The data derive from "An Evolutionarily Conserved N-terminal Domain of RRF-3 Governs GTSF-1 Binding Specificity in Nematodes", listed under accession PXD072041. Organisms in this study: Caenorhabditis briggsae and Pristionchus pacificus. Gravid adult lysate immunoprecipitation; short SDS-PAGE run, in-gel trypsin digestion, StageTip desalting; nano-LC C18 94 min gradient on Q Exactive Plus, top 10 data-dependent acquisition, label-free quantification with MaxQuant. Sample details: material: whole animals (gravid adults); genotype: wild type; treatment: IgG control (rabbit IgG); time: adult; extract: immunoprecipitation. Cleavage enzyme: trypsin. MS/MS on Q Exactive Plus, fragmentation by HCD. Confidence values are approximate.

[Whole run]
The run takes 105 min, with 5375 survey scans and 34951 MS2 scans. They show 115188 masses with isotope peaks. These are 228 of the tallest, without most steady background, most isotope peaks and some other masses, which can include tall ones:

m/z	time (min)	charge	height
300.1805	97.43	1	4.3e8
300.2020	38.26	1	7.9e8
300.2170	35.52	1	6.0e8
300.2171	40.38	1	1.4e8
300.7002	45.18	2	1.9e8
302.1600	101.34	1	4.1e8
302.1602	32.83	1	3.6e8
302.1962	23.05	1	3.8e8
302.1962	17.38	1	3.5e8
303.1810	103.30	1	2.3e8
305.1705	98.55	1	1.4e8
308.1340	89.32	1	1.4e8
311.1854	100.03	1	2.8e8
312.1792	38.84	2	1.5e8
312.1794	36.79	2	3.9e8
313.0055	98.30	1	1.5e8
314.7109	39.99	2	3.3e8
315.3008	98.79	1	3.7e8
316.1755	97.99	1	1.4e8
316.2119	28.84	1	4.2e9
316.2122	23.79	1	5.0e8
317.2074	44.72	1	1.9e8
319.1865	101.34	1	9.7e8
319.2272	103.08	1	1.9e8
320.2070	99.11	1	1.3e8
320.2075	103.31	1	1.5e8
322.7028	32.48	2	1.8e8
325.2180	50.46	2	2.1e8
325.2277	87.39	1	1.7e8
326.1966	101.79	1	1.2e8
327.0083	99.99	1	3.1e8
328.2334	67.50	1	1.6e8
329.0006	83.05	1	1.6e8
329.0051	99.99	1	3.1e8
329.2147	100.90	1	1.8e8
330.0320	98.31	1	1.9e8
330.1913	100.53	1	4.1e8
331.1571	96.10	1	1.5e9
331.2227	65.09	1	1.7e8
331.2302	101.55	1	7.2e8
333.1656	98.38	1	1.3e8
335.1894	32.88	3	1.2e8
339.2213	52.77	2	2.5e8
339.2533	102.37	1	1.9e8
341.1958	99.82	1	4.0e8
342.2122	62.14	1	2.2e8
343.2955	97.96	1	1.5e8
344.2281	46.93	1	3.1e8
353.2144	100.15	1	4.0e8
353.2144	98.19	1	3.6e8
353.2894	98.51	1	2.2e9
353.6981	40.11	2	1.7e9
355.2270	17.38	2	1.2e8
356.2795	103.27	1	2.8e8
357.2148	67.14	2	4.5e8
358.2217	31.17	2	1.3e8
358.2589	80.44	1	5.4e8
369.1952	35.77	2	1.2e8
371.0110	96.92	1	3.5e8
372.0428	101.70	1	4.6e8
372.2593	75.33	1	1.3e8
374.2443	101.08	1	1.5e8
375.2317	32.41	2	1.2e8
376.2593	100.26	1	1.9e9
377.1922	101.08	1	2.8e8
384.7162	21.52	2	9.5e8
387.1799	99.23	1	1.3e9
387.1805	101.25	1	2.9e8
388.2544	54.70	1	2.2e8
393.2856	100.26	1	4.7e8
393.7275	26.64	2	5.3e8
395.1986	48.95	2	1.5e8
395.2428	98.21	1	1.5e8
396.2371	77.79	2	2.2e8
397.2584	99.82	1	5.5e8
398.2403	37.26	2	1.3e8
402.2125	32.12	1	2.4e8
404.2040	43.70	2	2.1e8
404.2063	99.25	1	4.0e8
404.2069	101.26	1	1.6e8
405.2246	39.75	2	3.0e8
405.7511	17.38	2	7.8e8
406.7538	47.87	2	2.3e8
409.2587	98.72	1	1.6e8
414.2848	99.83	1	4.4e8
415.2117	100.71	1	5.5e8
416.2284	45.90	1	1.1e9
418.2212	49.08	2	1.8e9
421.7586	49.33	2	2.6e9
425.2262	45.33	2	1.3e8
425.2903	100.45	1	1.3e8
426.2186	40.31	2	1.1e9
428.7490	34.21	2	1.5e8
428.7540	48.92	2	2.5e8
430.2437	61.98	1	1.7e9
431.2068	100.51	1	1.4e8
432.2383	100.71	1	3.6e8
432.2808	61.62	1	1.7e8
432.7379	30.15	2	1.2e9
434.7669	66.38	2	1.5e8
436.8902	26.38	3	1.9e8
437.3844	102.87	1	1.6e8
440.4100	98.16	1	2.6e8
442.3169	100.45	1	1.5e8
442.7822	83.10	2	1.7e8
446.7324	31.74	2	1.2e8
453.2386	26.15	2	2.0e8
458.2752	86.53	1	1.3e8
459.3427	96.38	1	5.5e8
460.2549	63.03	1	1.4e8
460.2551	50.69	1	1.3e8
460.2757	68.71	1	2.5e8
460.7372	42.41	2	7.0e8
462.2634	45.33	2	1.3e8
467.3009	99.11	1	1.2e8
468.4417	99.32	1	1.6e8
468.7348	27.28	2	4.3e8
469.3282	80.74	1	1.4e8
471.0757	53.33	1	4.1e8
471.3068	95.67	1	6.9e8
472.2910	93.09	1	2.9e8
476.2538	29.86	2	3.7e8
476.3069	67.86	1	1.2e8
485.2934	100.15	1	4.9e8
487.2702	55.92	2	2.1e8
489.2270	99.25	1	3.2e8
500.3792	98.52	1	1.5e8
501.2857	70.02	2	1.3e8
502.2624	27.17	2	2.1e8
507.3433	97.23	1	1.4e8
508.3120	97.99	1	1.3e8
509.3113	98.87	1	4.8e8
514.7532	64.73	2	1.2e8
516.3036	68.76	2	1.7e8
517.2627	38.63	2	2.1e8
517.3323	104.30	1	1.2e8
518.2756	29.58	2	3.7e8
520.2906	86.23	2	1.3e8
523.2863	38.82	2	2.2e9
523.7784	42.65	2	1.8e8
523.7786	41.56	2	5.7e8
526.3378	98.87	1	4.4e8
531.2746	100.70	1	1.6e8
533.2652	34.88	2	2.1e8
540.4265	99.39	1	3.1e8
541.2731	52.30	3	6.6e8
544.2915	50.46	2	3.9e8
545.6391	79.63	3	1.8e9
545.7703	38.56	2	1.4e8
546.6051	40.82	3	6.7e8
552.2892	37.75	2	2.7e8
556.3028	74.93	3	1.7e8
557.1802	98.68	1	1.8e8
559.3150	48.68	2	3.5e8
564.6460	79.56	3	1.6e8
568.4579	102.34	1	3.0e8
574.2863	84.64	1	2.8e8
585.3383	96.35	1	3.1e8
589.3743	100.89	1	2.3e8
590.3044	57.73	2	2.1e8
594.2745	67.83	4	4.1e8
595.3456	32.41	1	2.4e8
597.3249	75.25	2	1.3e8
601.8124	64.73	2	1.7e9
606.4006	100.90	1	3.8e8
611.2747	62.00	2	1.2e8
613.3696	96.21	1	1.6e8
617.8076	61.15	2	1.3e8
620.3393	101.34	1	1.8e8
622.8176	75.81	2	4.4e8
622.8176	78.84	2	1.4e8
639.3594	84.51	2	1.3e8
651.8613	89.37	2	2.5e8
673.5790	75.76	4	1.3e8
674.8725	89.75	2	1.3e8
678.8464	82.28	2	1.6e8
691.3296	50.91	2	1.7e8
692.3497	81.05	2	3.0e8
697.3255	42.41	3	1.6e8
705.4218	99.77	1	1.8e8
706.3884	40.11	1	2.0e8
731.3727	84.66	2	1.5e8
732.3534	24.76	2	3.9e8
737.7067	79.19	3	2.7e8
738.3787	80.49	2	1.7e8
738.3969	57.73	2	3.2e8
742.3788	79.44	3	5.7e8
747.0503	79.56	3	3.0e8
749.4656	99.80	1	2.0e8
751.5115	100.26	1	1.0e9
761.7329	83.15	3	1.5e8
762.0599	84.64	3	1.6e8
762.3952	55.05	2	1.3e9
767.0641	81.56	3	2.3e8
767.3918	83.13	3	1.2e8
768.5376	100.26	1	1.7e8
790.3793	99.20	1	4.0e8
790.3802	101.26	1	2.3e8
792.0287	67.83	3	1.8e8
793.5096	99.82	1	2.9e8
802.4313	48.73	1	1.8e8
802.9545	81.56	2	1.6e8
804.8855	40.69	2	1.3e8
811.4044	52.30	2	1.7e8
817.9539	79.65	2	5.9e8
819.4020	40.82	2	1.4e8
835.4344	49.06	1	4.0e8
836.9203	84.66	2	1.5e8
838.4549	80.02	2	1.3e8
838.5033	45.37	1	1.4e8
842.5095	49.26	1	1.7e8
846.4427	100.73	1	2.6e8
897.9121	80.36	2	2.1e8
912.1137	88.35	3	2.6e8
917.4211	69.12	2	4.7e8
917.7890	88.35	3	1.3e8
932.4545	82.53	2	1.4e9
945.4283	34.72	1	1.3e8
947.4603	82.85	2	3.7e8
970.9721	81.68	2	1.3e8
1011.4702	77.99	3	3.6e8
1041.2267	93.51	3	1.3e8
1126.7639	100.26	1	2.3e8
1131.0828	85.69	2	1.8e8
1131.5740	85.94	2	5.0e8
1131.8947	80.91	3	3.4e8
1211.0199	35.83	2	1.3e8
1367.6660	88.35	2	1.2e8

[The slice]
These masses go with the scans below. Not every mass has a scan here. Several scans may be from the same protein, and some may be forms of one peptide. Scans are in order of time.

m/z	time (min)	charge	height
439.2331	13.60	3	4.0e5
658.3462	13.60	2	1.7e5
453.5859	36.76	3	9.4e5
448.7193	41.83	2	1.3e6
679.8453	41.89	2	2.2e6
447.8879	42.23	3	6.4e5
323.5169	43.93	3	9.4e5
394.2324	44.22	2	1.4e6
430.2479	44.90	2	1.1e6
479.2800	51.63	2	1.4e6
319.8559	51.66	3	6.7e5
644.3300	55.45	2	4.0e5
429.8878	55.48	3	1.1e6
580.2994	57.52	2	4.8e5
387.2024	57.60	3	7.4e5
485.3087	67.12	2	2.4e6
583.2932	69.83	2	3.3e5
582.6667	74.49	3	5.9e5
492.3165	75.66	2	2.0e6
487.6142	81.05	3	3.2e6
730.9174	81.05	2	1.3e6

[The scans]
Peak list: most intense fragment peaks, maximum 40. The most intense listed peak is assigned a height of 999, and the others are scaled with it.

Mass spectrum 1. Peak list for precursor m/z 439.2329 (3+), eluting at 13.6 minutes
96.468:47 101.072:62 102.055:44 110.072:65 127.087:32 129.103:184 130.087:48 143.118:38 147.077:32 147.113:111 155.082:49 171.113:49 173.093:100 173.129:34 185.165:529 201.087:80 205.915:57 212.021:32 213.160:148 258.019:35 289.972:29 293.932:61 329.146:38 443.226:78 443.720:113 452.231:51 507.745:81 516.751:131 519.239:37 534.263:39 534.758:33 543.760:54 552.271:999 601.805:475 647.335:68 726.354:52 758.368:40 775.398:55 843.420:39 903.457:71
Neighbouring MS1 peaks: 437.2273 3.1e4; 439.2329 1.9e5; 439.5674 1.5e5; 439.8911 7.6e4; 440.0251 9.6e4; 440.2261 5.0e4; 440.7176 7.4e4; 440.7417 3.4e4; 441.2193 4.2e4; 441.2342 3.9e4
Proposed peptide: IVAEQQKENEK, probability 99%
Protein: glucuronosyltransferase (WBGene00095318, A0A2A6C3F5, Pristionchus pacificus)
Fragment annotation:
Imm-Q: 101.072
Imm-E: 102.055
y(1)-H2O: 129.103
y(1)-NH3: 130.087
VA-CO internal: 143.118
y(1): 147.113
VA internal: 171.113
AE-CO internal: 173.093
a(2): 185.165
AE internal: 201.087
b(2): 213.160
AEQ internal: 329.146
y(7)-H2O++: 443.226
y(7)-NH3++: 443.720
y(7)++: 452.231
y(8)-H2O++: 507.745
y(8)++: 516.751
y(4): 519.239
y(9)-NH3++: 543.760
y(9)++: 552.271
y(10)++: 601.805
y(5): 647.335
y(6)-NH3: 758.368
y(6): 775.398
y(7): 903.457

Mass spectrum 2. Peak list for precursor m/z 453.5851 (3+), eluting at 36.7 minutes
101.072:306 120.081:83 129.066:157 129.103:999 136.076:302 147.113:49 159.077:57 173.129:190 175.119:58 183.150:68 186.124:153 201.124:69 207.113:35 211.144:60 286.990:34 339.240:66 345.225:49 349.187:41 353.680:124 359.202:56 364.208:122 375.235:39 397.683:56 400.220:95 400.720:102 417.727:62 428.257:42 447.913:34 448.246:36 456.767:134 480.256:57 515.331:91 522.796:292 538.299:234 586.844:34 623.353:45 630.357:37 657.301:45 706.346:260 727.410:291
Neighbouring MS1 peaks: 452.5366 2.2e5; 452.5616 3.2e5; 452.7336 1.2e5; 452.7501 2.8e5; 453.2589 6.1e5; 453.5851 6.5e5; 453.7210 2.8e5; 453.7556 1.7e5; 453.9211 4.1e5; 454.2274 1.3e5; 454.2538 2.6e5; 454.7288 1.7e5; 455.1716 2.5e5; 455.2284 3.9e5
Proposed peptide: DAKPLKPEFASR, probability 99%
Protein: glucuronosyltransferase (WBGene00095318, A0A2A6C3F5, Pristionchus pacificus)
Fragment annotation:
Imm-F: 120.081
a(2): 159.077
y(1): 175.119
KPL internal: 339.240
y(6)++: 353.680
y(7)++: 417.727
precursor-NH3+++: 447.913
precursor-NH3+++ isotope: 448.246
y(4): 480.256
y(9)++: 522.796
y(10)++: 586.844
y(6): 706.346

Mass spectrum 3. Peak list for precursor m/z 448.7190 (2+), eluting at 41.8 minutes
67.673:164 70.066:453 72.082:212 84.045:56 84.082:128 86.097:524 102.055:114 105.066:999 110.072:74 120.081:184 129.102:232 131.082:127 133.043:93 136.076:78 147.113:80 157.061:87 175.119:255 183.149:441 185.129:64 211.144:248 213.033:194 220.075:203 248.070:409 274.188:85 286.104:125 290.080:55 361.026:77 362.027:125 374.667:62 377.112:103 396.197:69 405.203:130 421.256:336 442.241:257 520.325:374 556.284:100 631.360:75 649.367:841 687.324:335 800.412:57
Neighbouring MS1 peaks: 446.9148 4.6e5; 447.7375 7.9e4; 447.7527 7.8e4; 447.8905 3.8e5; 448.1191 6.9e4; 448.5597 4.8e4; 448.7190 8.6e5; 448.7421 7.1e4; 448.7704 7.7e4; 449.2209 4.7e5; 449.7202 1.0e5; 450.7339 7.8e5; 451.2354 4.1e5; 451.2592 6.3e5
Proposed peptide: SC(cam)EVFVR, probability 99%
Protein: glucuronosyltransferase (WBGene00095318, A0A2A6C3F5, Pristionchus pacificus)
Fragment annotation:
Imm-V: 72.082
Imm-E-H2O: 84.045
Imm-E: 102.055
Imm-F: 120.081
Imm-C(cam): 133.043
y(1): 175.119
a(2): 220.075
b(2): 248.070
y(2): 274.188
b(3): 377.112
y(6)-H2O++: 396.197
y(6)++: 405.203
y(3): 421.256
y(4): 520.325
y(5)-H2O: 631.360
y(5): 649.367

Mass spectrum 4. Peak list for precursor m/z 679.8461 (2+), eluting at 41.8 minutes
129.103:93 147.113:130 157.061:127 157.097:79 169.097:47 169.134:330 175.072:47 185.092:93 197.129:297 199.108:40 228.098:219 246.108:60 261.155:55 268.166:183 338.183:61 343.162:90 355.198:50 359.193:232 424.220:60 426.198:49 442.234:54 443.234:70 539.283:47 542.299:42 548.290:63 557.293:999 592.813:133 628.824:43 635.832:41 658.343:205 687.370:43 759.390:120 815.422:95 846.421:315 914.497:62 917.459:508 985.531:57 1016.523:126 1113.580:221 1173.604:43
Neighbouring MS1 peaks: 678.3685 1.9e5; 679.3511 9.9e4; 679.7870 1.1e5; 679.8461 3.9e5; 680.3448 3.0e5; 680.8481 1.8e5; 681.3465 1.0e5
Proposed peptide: SSAPVASTPEDAVK, probability 99%
Protein: glucuronosyltransferase (WBGene00095318, A0A2A6C3F5, Pristionchus pacificus)
Fragment annotation:
y(1)-H2O: 129.103
y(1): 147.113
b(2)-H2O: 157.061
AP internal: 169.097
PV-CO internal: 169.134
b(2): 175.072
PV internal: 197.129
TP internal: 199.108
b(3)-H2O: 228.098
b(3): 246.108
APV internal: 268.166
b(4): 343.162
SAPV internal: 355.198
VAST internal: 359.193
b(5)-H2O: 424.220
b(5): 442.234
y(11)-H2O++: 548.290
y(11)++: 557.293
y(12)++: 592.813
y(6): 658.343
y(7): 759.390
y(8): 846.421
y(9): 917.459
y(10): 1016.523
y(11): 1113.580

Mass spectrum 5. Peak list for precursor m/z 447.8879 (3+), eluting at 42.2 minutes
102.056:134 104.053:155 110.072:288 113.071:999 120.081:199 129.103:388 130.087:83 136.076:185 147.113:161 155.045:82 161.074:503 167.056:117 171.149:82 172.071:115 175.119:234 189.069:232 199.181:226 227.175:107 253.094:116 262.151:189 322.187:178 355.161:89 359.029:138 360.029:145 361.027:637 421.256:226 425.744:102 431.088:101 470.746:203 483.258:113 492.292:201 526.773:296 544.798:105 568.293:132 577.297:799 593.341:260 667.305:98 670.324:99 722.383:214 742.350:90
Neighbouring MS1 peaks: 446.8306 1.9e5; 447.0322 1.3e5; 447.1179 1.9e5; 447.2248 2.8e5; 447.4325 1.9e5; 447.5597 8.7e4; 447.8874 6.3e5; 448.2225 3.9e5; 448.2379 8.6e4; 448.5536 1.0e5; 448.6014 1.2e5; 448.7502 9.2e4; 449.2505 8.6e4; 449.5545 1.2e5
Proposed peptide: GMTSDKETAVFR, probability 99%
Protein: glucuronosyltransferase (WBGene00095318, A0A2A6C3F5, Pristionchus pacificus)
Fragment annotation:
Imm-E: 102.056
Imm-M: 104.053
Imm-F: 120.081
a(2): 161.074
y(1): 175.119
b(2): 189.069
y(2): 322.187
y(3): 421.256
y(7)++: 425.744
y(8)++: 483.258
y(4): 492.292
y(9)++: 526.773
y(10)-H2O++: 568.293
y(10)++: 577.297
y(5): 593.341
y(6): 722.383

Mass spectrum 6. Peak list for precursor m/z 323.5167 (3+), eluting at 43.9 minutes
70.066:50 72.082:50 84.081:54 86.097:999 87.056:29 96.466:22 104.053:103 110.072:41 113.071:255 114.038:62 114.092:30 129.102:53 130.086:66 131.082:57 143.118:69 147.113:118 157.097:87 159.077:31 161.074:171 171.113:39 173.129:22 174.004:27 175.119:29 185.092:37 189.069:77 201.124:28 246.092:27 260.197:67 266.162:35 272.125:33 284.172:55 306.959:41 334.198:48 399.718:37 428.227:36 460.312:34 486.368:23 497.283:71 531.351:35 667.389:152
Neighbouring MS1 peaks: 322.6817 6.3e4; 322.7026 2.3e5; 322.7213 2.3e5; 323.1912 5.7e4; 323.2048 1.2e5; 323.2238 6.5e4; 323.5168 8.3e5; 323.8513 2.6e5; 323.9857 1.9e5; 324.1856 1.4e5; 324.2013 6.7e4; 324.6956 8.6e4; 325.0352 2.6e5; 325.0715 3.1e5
Proposed peptide: LGMGINVHK, probability 99%
Protein: glucuronosyltransferase (WBGene00095318, A0A2A6C3F5, Pristionchus pacificus)
Fragment annotation:
Imm-V: 72.082
Imm-K-NH3: 84.081
Imm-L/I: 86.097
Imm-N: 87.056
Imm-M: 104.053
Imm-H: 110.072
y(1)-H2O: 129.102
y(1)-NH3: 130.086
a(2): 143.118
y(1): 147.113
GM-CO internal: 161.074
b(2): 171.113
GM internal: 189.069
GMG internal: 246.092
y(2)-H2O: 266.162
y(2): 284.172
y(6)++: 334.198
y(7)++: 399.718
y(8)++: 428.227
y(4): 497.283
y(6): 667.389

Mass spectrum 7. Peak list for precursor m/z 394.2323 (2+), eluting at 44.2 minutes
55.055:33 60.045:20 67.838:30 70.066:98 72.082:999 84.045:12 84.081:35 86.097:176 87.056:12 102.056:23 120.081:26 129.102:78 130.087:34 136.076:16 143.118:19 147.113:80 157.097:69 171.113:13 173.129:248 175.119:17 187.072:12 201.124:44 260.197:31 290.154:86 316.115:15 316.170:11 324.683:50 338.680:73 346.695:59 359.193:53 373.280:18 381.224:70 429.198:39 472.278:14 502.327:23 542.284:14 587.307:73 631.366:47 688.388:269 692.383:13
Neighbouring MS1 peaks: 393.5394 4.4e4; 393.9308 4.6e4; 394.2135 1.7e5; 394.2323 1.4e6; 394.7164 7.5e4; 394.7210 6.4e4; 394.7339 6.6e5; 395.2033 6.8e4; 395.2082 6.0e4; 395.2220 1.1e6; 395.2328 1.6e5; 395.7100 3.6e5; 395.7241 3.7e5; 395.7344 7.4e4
Proposed peptide: VGEELLK, probability 80%; alternatively VGEELIK, probability 20%
Protein: glucuronosyltransferase (WBGene00095318, A0A2A6C3F5, Pristionchus pacificus)
Fragment annotation for the leading candidate:
Imm-V: 72.082
Imm-E-H2O: 84.045
Imm-K-NH3: 84.081
Imm-L/I: 86.097
Imm-E: 102.056
a(2): 129.102
y(1)-NH3: 130.087
y(1): 147.113
b(2): 157.097
GE internal: 187.072
y(2): 260.197
GEE internal: 316.115
y(3): 373.280
GEEL internal: 429.198
y(4): 502.327
y(5): 631.366
y(6): 688.388

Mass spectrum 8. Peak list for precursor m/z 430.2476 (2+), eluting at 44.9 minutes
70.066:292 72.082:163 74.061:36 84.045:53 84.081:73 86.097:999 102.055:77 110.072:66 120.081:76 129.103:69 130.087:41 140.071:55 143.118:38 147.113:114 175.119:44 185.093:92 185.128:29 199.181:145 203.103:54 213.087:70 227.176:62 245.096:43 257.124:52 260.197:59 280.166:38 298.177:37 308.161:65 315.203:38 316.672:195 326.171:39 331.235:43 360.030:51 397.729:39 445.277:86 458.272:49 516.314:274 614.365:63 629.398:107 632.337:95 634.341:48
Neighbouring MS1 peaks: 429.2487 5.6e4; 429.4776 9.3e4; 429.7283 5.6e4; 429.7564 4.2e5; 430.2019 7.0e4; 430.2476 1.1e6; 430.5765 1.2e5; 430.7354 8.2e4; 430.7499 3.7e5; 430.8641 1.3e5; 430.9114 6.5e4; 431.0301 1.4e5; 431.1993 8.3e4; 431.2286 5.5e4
Proposed peptide: ETIANALK, probability 98%
Protein: glucuronosyltransferase (WBGene00095318, A0A2A6C3F5, Pristionchus pacificus)
Fragment annotation:
Imm-T: 74.061
Imm-E-H2O: 84.045
Imm-K-NH3: 84.081
Imm-L/I: 86.097
a(1): 102.055
y(1)-H2O: 129.103
y(1)-NH3: 130.087
y(1): 147.113
IA internal: 185.128
a(2): 203.103
b(2)-H2O: 213.087
ANA internal: 257.124
y(2): 260.197
y(6)++: 315.203
b(3)-H2O: 326.171
y(3): 331.235
y(4): 445.277
y(5): 516.314
y(6): 629.398

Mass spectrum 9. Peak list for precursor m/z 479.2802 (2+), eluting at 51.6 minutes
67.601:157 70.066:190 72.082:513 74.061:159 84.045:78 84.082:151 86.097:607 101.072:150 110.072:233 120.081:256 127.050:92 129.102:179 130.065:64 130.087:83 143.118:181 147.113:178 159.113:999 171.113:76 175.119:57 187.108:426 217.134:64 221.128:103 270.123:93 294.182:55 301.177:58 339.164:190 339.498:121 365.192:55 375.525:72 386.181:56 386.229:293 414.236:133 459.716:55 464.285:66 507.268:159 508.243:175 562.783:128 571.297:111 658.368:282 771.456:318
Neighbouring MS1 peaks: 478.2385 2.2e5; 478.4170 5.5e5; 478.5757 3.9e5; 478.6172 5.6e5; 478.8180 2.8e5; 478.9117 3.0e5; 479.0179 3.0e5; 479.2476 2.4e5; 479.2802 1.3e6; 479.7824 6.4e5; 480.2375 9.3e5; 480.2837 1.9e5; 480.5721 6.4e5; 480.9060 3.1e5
Proposed peptide: SVIGHGIFK, probability 99%
Protein: glucuronosyltransferase (WBGene00095318, A0A2A6C3F5, Pristionchus pacificus)
Fragment annotation:
Imm-V: 72.082
Imm-K-NH3: 84.082
Imm-L/I: 86.097
Imm-H: 110.072
Imm-F: 120.081
y(1)-H2O: 129.102
y(1)-NH3: 130.087
IG-CO internal: 143.118
y(1): 147.113
a(2): 159.113
IG internal: 171.113
b(2): 187.108
y(2): 294.182
y(5)++: 301.177
IGHG internal: 365.192
y(7)++: 386.229
y(4): 464.285
y(6): 658.368
y(7): 771.456

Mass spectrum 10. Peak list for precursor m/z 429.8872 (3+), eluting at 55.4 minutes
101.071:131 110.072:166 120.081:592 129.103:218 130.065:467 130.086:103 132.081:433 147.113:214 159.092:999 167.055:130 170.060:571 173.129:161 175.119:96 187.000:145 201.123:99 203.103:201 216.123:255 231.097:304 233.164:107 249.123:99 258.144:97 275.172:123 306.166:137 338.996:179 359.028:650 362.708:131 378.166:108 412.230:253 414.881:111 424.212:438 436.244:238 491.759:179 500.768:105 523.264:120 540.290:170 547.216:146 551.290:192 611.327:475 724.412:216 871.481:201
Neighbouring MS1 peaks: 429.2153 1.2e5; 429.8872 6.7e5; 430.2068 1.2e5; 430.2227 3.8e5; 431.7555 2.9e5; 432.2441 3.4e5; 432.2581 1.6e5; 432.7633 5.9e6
Proposed peptide: WTEFLAQHQK, probability 99%
Protein: glucuronosyltransferase (WBGene00095318, A0A2A6C3F5, Pristionchus pacificus)
Fragment annotation:
Imm-Q: 101.071
Imm-H: 110.072
Imm-F: 120.081
y(1)-H2O: 129.103
y(1)-NH3: 130.086
y(1): 147.113
Imm-W: 159.092
TE-CO internal: 203.103
TE internal: 231.097
y(2)-NH3: 258.144
y(2): 275.172
y(5)++: 306.166
y(6)++: 362.708
TEF internal: 378.166
y(3): 412.230
precursor-NH3+++: 424.212
y(7)++: 436.244
y(8)-H2O++: 491.759
y(8)++: 500.768
y(4)-NH3: 523.264
y(4): 540.290
y(9)++: 551.290
y(5): 611.327
y(6): 724.412
y(7): 871.481

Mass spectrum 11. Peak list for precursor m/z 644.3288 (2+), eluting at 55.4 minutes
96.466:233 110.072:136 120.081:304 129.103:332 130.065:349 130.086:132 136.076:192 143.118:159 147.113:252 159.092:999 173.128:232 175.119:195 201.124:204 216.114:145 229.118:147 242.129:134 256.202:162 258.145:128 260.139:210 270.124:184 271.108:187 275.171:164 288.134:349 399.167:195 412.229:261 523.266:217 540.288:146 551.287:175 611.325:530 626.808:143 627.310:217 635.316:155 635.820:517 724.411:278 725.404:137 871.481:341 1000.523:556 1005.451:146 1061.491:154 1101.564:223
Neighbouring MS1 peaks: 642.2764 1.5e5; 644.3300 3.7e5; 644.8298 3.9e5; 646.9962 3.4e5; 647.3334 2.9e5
The same neutral mass as scan 10, in a different charge state and at about the same time. Shared peaks include that scan's y(1), y(2), y(3), y(4), y(5), y(6), y(7) and y(9)++.
Proposed peptide: WTEFLAQHQK, probability 99%
Protein: glucuronosyltransferase (WBGene00095318, A0A2A6C3F5, Pristionchus pacificus)
Fragment annotation:
Imm-H: 110.072
Imm-F: 120.081
y(1)-H2O: 129.103
y(1)-NH3: 130.086
y(1): 147.113
Imm-W: 159.092
y(2)-NH3: 258.145
a(2): 260.139
b(2)-H2O: 270.124
y(2): 275.171
b(2): 288.134
b(3)-H2O: 399.167
y(3): 412.229
y(4)-NH3: 523.266
y(4): 540.288
y(9)++: 551.287
y(5): 611.325
precursor-H2O++: 635.316
precursor-NH3++: 635.820
y(6): 724.411
y(7): 871.481
y(8): 1000.523
y(9): 1101.564

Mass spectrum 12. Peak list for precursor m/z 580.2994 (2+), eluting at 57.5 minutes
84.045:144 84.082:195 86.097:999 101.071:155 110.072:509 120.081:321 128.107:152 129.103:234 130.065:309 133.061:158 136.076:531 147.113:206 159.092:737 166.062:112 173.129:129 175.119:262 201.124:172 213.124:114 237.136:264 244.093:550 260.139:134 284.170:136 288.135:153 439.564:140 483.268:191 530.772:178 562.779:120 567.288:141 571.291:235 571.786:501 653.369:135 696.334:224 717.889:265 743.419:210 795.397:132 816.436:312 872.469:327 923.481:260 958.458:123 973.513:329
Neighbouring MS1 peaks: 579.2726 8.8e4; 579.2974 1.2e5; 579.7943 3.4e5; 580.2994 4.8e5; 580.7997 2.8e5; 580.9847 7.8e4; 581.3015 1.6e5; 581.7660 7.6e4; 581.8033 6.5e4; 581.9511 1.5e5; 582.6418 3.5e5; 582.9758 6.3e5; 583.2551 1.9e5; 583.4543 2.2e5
Proposed peptide: WTEFLAQHK, probability 99%
Protein: glucuronosyltransferase (WBGene00095318, A0A2A6C3F5, Pristionchus pacificus)
Fragment annotation:
Imm-E-H2O: 84.045
Imm-K-NH3: 84.082
Imm-L/I: 86.097
Imm-Q: 101.071
Imm-H: 110.072
Imm-F: 120.081
y(1)-H2O: 129.103
y(1): 147.113
Imm-W: 159.092
a(2): 260.139
y(2): 284.170
b(2): 288.135
y(4): 483.268
precursor-H2O++: 571.291
precursor-NH3++: 571.786
y(6): 743.419
y(7): 872.469
y(8): 973.513

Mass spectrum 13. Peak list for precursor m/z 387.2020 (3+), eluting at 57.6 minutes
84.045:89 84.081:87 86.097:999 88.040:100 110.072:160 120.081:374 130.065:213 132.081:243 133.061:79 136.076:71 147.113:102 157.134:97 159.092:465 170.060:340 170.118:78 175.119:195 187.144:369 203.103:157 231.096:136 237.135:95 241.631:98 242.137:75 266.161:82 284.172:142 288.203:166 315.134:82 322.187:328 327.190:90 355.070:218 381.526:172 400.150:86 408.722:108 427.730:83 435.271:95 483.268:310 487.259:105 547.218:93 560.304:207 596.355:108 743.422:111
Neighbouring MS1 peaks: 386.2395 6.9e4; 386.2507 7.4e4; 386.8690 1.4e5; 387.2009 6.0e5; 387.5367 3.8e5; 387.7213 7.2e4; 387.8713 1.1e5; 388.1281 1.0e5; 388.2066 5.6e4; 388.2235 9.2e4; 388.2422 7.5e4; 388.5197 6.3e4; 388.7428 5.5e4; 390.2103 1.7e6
The same neutral mass as scan 12, at another charge and at about the same time. Shared peaks include scan 12's y(1), y(2), y(4) and y(6).
Proposed peptide: WTEFLAQHK, probability 99%
Protein: glucuronosyltransferase (WBGene00095318, A0A2A6C3F5, Pristionchus pacificus)
Fragment annotation:
Imm-E-H2O: 84.045
Imm-K-NH3: 84.081
Imm-L/I: 86.097
Imm-H: 110.072
Imm-F: 120.081
y(1): 147.113
Imm-W: 159.092
TE-CO internal: 203.103
TE internal: 231.096
y(4)++: 242.137
y(2)-H2O: 266.161
y(2): 284.172
precursor-NH3+++: 381.526
y(7)-H2O++: 427.730
y(4): 483.268
y(8)++: 487.259
y(5): 596.355
y(6): 743.422

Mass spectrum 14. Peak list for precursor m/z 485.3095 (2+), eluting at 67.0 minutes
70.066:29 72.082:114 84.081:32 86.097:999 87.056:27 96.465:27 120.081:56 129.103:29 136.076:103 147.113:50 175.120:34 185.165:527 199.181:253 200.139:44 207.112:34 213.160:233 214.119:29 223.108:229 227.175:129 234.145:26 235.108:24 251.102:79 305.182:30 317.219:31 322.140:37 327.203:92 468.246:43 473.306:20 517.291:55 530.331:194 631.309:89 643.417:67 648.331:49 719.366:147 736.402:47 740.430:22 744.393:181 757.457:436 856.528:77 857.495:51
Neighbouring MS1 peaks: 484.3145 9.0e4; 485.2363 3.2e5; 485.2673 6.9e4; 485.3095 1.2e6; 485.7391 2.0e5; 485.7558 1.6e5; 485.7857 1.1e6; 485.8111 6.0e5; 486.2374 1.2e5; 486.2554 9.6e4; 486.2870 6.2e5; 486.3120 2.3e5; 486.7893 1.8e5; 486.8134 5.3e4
Proposed peptide: IVNIGGVGIK, probability 99%
Protein: glucuronosyltransferase (WBGene00095318, A0A2A6C3F5, Pristionchus pacificus)
Fragment annotation:
Imm-V: 72.082
Imm-K-NH3: 84.081
Imm-L/I: 86.097
Imm-N: 87.056
y(1)-H2O: 129.103
y(1): 147.113
a(2): 185.165
b(2): 213.160
VN internal: 214.119
y(3): 317.219
b(3): 327.203
y(5): 473.306
y(6): 530.331
y(7): 643.417
y(8)-NH3: 740.430
y(8): 757.457
y(9): 856.528

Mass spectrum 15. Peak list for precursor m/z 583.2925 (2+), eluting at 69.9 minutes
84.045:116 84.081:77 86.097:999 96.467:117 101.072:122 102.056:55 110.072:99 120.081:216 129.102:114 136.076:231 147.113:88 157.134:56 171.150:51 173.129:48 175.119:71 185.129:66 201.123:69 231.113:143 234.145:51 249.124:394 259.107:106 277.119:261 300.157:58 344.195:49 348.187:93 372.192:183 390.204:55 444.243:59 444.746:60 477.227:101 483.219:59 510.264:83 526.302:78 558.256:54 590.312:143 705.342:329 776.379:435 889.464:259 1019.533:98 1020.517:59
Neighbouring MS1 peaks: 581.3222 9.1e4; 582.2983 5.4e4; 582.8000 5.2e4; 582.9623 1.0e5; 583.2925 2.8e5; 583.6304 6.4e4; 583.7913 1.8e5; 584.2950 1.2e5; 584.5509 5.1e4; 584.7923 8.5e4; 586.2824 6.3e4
Proposed peptide: EFLADIENSK, probability 99%
Protein: glucuronosyltransferase (WBGene00095318, A0A2A6C3F5, Pristionchus pacificus)
Fragment annotation:
Imm-E-H2O: 84.045
Imm-K-NH3: 84.081
Imm-L/I: 86.097
a(1): 102.056
Imm-F: 120.081
y(1)-H2O: 129.102
y(1): 147.113
LA-CO internal: 157.134
LA internal: 185.129
y(2): 234.145
a(2): 249.124
b(2)-H2O: 259.107
b(2): 277.119
LAD internal: 300.157
y(3): 348.187
b(3)-H2O: 372.192
b(3): 390.204
y(4): 477.227
y(9)-NH3++: 510.264
b(5)-H2O: 558.256
y(5): 590.312
y(6): 705.342
y(7): 776.379
y(8): 889.464

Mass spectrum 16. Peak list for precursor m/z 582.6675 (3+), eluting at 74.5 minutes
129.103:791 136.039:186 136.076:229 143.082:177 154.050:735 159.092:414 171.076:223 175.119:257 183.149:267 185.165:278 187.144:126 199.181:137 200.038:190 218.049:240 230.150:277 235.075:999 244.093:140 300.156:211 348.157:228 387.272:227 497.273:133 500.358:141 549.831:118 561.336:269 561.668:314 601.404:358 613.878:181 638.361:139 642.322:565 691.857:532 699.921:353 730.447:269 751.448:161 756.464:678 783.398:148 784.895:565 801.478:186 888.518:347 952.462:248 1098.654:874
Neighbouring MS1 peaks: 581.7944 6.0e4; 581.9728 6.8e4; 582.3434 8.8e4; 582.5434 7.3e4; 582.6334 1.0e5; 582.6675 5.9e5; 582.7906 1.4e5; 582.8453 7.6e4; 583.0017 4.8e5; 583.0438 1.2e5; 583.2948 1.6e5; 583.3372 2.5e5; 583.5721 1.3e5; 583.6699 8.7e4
Proposed peptide: SM(ox)IATKPISAETLLVR, probability 99%
Protein: glucuronosyltransferase (WBGene00095318, A0A2A6C3F5, Pristionchus pacificus)
Fragment annotation:
b(2)-CH4SO: 171.076
y(1): 175.119
TK internal: 230.150
b(2): 235.075
b(3): 348.157
y(3): 387.272
y(4): 500.358
y(10)++: 549.831
precursor-CH4SO+++: 561.336
precursor-CH4SO+++ isotope: 561.668
y(5): 601.404
y(11)++: 613.878
y(13)++: 699.921
y(6): 730.447
y(14)++: 756.464
y(7): 801.478
y(8): 888.518
y(10): 1098.654

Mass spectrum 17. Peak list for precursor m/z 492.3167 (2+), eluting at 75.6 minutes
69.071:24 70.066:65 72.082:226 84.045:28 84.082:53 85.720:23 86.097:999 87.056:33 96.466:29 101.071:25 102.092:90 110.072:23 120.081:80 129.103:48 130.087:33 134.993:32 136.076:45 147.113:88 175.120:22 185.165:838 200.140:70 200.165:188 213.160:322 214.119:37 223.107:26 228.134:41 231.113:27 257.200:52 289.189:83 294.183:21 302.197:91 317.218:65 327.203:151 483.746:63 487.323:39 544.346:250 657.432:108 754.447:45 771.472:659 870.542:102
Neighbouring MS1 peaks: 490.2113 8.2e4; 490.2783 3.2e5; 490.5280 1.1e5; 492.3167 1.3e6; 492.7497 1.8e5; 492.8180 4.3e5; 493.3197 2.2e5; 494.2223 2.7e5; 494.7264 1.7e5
Proposed peptide: IVNIGGIGIK, probability 99%
Protein: a variant or close relative of glucuronosyltransferase (WBGene00095318, A0A2A6C3F5, Pristionchus pacificus)
Fragment annotation:
Imm-V: 72.082
Imm-K-NH3: 84.082
Imm-L/I: 86.097
Imm-N: 87.056
y(1)-H2O: 129.103
y(1)-NH3: 130.087
y(1): 147.113
a(2): 185.165
NI-CO internal: 200.140
b(2): 213.160
VN internal: 214.119
NI internal: 228.134
y(3): 317.218
b(3): 327.203
y(5): 487.323
y(6): 544.346
y(7): 657.432
y(8)-NH3: 754.447
y(8): 771.472
y(9): 870.542

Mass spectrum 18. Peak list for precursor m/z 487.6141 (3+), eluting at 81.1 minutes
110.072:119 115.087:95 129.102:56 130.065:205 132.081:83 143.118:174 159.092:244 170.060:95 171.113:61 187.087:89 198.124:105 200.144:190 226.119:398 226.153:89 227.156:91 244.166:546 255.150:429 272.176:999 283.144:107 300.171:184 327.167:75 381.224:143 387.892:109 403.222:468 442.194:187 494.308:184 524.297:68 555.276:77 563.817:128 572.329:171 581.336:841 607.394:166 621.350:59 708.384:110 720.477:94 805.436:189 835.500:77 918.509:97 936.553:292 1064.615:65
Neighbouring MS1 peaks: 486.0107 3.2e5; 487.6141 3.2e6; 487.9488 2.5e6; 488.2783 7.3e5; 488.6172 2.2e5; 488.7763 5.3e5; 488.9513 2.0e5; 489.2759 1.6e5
Proposed peptide: WLPQTDLLLHPK, probability 99%
Protein: glucuronosyltransferase (WBGene00095318, A0A2A6C3F5, Pristionchus pacificus)
Fragment annotation:
Imm-H: 110.072
y(1)-H2O: 129.102
Imm-W: 159.092
PQ-CO internal: 198.124
PQ internal: 226.119
y(2)-H2O: 226.153
y(2): 244.166
a(2): 272.176
b(2): 300.171
PQT internal: 327.167
y(3): 381.224
y(10)+++: 387.892
PQTD internal: 442.194
y(4): 494.308
y(9)-NH3++: 524.297
PQTDL internal: 555.276
y(10)-H2O++: 572.329
y(10)++: 581.336
y(5): 607.394
y(6): 720.477
y(7): 835.500
y(8): 936.553
y(9): 1064.615

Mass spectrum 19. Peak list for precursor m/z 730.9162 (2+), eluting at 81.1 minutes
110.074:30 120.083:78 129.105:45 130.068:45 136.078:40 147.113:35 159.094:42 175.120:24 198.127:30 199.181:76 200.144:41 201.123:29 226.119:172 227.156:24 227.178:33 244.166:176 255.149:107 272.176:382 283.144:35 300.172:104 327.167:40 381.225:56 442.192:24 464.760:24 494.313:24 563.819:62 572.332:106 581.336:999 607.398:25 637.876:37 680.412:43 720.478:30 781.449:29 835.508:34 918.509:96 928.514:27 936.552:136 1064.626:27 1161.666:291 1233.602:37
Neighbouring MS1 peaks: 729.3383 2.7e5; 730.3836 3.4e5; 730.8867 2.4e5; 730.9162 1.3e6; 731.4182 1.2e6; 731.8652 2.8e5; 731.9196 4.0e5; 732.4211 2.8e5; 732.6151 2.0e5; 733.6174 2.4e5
Same neutral mass as scan 18, at another charge and at about the same time. Recurring here: that scan's y(2), y(3), y(4), y(5), y(6), y(7), y(8) and y(10)++.
Proposed peptide: WLPQTDLLLHPK, probability 99%
Protein: glucuronosyltransferase (WBGene00095318, A0A2A6C3F5, Pristionchus pacificus)
Fragment annotation:
Imm-H: 110.074
y(1): 147.113
Imm-W: 159.094
PQ internal: 226.119
y(2): 244.166
a(2): 272.176
b(2): 300.172
PQT internal: 327.167
y(3): 381.225
PQTD internal: 442.192
y(4): 494.313
y(10)-H2O++: 572.332
y(10)++: 581.336
y(5): 607.398
y(11)++: 637.876
y(6): 720.478
y(7): 835.508
y(8): 936.552
y(10): 1161.666

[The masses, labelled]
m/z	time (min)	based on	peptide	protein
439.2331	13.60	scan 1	IVAEQQKENEK	glucuronosyltransferase (A0A2A6C3F5)
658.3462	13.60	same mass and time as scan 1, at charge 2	IVAEQQKENEK	glucuronosyltransferase (A0A2A6C3F5)
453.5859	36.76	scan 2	DAKPLKPEFASR	glucuronosyltransferase (A0A2A6C3F5)
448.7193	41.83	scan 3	SC(cam)EVFVR	glucuronosyltransferase (A0A2A6C3F5)
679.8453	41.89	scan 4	SSAPVASTPEDAVK	glucuronosyltransferase (A0A2A6C3F5)
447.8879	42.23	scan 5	GMTSDKETAVFR	glucuronosyltransferase (A0A2A6C3F5)
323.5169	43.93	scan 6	LGMGINVHK	glucuronosyltransferase (A0A2A6C3F5)
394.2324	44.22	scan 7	VGEELLK (I or L uncertain)	glucuronosyltransferase (A0A2A6C3F5)
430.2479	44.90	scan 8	ETIANALK	glucuronosyltransferase (A0A2A6C3F5)
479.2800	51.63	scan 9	SVIGHGIFK	glucuronosyltransferase (A0A2A6C3F5)
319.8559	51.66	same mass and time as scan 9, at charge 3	SVIGHGIFK	glucuronosyltransferase (A0A2A6C3F5)
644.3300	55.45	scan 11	WTEFLAQHQK	glucuronosyltransferase (A0A2A6C3F5)
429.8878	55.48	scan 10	WTEFLAQHQK	glucuronosyltransferase (A0A2A6C3F5)
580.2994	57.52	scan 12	WTEFLAQHK	glucuronosyltransferase (A0A2A6C3F5)
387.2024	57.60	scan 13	WTEFLAQHK	glucuronosyltransferase (A0A2A6C3F5)
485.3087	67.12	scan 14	IVNIGGVGIK	glucuronosyltransferase (A0A2A6C3F5)
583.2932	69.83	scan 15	EFLADIENSK	glucuronosyltransferase (A0A2A6C3F5)
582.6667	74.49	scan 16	SM(ox)IATKPISAETLLVR	glucuronosyltransferase (A0A2A6C3F5)
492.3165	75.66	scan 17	IVNIGGIGIK	a variant or close relative of glucuronosyltransferase (A0A2A6C3F5)
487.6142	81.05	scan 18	WLPQTDLLLHPK	glucuronosyltransferase (A0A2A6C3F5)
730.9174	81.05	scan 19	WLPQTDLLLHPK	glucuronosyltransferase (A0A2A6C3F5)

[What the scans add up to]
- Scans 1, 2, 3, 4, 5, 6, 7, 8, 9, 10, 11, 12, 13, 14, 15, 16, 17, 18 and 19: 16 peptides of glucuronosyltransferase (WBGene00095318, A0A2A6C3F5, Pristionchus pacificus) or of its close relatives.